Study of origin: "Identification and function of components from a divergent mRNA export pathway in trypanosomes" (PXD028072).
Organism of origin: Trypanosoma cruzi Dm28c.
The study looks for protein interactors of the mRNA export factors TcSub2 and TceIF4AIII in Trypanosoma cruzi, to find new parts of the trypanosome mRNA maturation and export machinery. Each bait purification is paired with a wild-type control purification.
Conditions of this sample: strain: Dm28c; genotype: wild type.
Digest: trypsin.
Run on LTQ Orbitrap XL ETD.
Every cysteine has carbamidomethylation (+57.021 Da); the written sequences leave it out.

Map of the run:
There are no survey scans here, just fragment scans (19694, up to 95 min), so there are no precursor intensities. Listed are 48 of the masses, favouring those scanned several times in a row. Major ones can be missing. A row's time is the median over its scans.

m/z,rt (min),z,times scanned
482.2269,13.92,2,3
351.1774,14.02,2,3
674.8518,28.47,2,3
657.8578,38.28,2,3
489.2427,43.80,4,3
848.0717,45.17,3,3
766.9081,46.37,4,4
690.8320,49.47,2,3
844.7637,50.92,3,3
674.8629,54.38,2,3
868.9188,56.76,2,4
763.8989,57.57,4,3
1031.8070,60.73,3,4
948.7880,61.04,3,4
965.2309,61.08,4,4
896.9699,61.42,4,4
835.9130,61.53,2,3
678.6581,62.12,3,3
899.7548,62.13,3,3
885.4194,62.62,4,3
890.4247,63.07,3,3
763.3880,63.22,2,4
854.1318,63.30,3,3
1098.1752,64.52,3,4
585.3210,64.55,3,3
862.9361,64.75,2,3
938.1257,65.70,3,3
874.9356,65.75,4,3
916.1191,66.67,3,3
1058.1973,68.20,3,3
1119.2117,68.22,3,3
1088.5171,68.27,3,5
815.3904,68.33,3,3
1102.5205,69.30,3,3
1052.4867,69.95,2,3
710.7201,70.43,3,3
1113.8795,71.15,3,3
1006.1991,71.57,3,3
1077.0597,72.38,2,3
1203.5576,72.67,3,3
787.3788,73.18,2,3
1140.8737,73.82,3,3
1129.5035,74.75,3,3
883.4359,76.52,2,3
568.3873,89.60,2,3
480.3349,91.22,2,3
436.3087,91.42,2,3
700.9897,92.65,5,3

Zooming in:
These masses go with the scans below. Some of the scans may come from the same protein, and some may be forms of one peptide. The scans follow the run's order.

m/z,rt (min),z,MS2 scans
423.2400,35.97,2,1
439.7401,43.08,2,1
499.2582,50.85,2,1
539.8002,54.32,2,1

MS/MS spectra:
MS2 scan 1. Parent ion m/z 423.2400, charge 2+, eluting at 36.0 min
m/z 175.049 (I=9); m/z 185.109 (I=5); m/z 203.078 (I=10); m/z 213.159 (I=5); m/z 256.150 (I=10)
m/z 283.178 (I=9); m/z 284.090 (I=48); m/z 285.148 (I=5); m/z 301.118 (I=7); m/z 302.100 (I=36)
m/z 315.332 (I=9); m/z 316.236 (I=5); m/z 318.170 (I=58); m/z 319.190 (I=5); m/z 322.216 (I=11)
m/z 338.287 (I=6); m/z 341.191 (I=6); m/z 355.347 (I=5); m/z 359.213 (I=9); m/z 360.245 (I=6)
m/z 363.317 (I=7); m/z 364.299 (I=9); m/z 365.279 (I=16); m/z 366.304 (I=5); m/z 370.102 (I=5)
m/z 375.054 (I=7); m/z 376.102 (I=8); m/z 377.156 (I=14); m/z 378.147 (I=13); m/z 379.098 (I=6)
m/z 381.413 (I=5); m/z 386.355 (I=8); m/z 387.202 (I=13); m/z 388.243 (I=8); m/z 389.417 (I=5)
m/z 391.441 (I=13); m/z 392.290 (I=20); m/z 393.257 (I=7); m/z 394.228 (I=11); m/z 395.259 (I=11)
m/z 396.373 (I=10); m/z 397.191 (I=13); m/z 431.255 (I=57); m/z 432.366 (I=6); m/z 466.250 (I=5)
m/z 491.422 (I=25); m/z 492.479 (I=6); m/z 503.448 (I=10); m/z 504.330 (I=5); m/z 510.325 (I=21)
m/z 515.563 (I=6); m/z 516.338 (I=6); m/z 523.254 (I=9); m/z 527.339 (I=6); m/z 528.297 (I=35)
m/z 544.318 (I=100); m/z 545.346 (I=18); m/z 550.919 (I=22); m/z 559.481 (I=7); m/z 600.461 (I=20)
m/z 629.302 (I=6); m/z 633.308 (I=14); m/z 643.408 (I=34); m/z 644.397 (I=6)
Interpreted peaks: 318.170 (y3+ +GNK); 431.255 (y4+ +I); 643.408 (y6+ +VL); 528.297 (b5+); 285.148 (internal IGN)
Best candidate: DSVLIGNK
P(correct): 90%

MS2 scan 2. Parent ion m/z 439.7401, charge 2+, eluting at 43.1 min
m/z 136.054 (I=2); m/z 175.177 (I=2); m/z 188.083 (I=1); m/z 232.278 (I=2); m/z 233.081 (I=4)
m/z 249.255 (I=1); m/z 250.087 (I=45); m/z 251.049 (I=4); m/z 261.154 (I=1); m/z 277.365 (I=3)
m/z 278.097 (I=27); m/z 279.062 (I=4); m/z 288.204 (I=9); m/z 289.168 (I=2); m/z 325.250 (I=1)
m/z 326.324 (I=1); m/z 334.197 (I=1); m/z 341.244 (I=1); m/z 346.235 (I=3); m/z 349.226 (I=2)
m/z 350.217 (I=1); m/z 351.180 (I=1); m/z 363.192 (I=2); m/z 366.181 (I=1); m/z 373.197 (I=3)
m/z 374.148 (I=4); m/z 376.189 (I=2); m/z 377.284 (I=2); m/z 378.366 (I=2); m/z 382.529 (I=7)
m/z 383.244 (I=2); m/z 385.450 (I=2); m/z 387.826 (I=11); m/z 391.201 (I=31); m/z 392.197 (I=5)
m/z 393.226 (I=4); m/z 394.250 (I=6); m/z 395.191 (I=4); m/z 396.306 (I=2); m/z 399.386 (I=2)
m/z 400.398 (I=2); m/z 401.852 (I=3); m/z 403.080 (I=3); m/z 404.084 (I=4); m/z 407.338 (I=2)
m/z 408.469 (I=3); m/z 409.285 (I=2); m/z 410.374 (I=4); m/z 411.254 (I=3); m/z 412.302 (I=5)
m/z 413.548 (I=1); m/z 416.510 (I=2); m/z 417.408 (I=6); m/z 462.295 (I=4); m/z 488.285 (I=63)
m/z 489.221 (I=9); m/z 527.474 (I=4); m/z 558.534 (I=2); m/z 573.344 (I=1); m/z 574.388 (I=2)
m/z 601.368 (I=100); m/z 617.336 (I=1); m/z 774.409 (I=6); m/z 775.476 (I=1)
Interpreted peaks: 288.204 (y2+ +LR); 488.285 (y4+ +AE); 601.368 (y5+ +L); 391.201 (b3+ +NYL); 373.197 (b3-H2O+); 363.192 (a3+)
Best candidate: NYLAELR
P(correct): 90%

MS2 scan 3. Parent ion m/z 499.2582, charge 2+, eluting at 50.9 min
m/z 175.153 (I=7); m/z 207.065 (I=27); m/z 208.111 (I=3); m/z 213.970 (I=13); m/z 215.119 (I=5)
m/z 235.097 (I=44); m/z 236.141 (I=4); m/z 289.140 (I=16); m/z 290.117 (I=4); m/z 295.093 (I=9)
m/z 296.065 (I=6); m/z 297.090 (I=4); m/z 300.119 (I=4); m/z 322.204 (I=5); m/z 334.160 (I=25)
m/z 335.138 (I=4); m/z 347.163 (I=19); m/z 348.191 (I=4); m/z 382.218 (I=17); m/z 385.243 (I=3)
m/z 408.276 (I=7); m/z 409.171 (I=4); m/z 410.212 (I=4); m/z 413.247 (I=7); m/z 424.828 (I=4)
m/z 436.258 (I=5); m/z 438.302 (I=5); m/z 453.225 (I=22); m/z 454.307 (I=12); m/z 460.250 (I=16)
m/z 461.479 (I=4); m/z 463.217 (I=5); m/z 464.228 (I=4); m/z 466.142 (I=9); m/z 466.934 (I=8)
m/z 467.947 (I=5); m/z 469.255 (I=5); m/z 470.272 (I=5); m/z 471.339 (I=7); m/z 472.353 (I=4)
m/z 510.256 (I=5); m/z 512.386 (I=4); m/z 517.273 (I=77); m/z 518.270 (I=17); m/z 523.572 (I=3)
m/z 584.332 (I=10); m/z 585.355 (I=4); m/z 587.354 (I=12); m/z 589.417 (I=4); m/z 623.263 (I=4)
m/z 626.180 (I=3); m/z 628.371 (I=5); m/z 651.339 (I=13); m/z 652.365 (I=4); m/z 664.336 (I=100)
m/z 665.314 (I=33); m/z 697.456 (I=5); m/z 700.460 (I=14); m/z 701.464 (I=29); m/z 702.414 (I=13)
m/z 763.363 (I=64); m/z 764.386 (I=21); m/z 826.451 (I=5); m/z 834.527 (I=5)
Interpreted peaks: 347.163 (y3+ +GDR); 460.250 (y4+ +L); 517.273 (y5+ +G); 664.336 (y6+ +F); 382.218 (y7++ +V); 651.339 (b6+); 463.217 (b4-H2O+); 518.270 (y5+ isotope)
Best candidate: YAVFGLGDR
P(correct): 99%

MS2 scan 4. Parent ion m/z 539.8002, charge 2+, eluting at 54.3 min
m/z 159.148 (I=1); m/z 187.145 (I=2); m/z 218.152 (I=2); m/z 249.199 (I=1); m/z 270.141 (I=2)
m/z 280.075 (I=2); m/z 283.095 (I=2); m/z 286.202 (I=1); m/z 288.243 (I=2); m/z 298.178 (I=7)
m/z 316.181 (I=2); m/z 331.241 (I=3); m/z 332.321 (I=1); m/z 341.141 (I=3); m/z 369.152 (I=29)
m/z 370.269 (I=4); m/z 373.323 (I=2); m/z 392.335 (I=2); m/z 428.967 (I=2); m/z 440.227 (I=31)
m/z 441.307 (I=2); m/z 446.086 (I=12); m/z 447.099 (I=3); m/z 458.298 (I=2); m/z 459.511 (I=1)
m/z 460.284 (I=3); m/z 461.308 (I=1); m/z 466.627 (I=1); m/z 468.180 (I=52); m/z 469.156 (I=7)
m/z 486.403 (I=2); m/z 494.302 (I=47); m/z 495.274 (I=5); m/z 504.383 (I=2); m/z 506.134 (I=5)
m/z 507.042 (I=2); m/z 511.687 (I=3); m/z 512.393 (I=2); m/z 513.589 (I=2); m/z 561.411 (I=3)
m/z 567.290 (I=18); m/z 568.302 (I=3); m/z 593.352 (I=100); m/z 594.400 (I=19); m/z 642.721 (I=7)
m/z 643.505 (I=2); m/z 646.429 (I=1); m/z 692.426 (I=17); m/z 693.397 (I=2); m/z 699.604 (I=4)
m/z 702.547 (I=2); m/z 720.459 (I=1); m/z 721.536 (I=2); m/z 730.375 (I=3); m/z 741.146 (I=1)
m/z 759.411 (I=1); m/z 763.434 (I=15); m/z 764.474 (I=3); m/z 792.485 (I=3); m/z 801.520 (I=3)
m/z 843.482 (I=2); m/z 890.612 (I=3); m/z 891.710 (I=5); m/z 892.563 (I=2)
Interpreted peaks: 218.152 (y2+ +AK); 331.241 (y3+ +I); 494.302 (y4+ +Y); 593.352 (y5+ +V); 692.426 (y6+ +V); 369.152 (b3-H2O+); 567.290 (b5-H2O+); 730.375 (b6-H2O+); 568.302 (b5-H2O+ isotope)
Best candidate: EWAVVYIAK
P(correct): 99%

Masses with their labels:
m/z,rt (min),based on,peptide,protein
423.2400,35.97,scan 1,DSVLIGNK,Ras-related protein Rab-7b (V5C2R1)
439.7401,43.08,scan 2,NYLAELR,Succinate dehydrogenase flavoprotein subunit (V5BR79)
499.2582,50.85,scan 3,YAVFGLGDR,NADPH--hemoprotein reductase (A0A2V2UM14)
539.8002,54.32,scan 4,EWAVVYIAK,Putative Mitochondrial outer membrane protein porin (A0A2V2VBP0)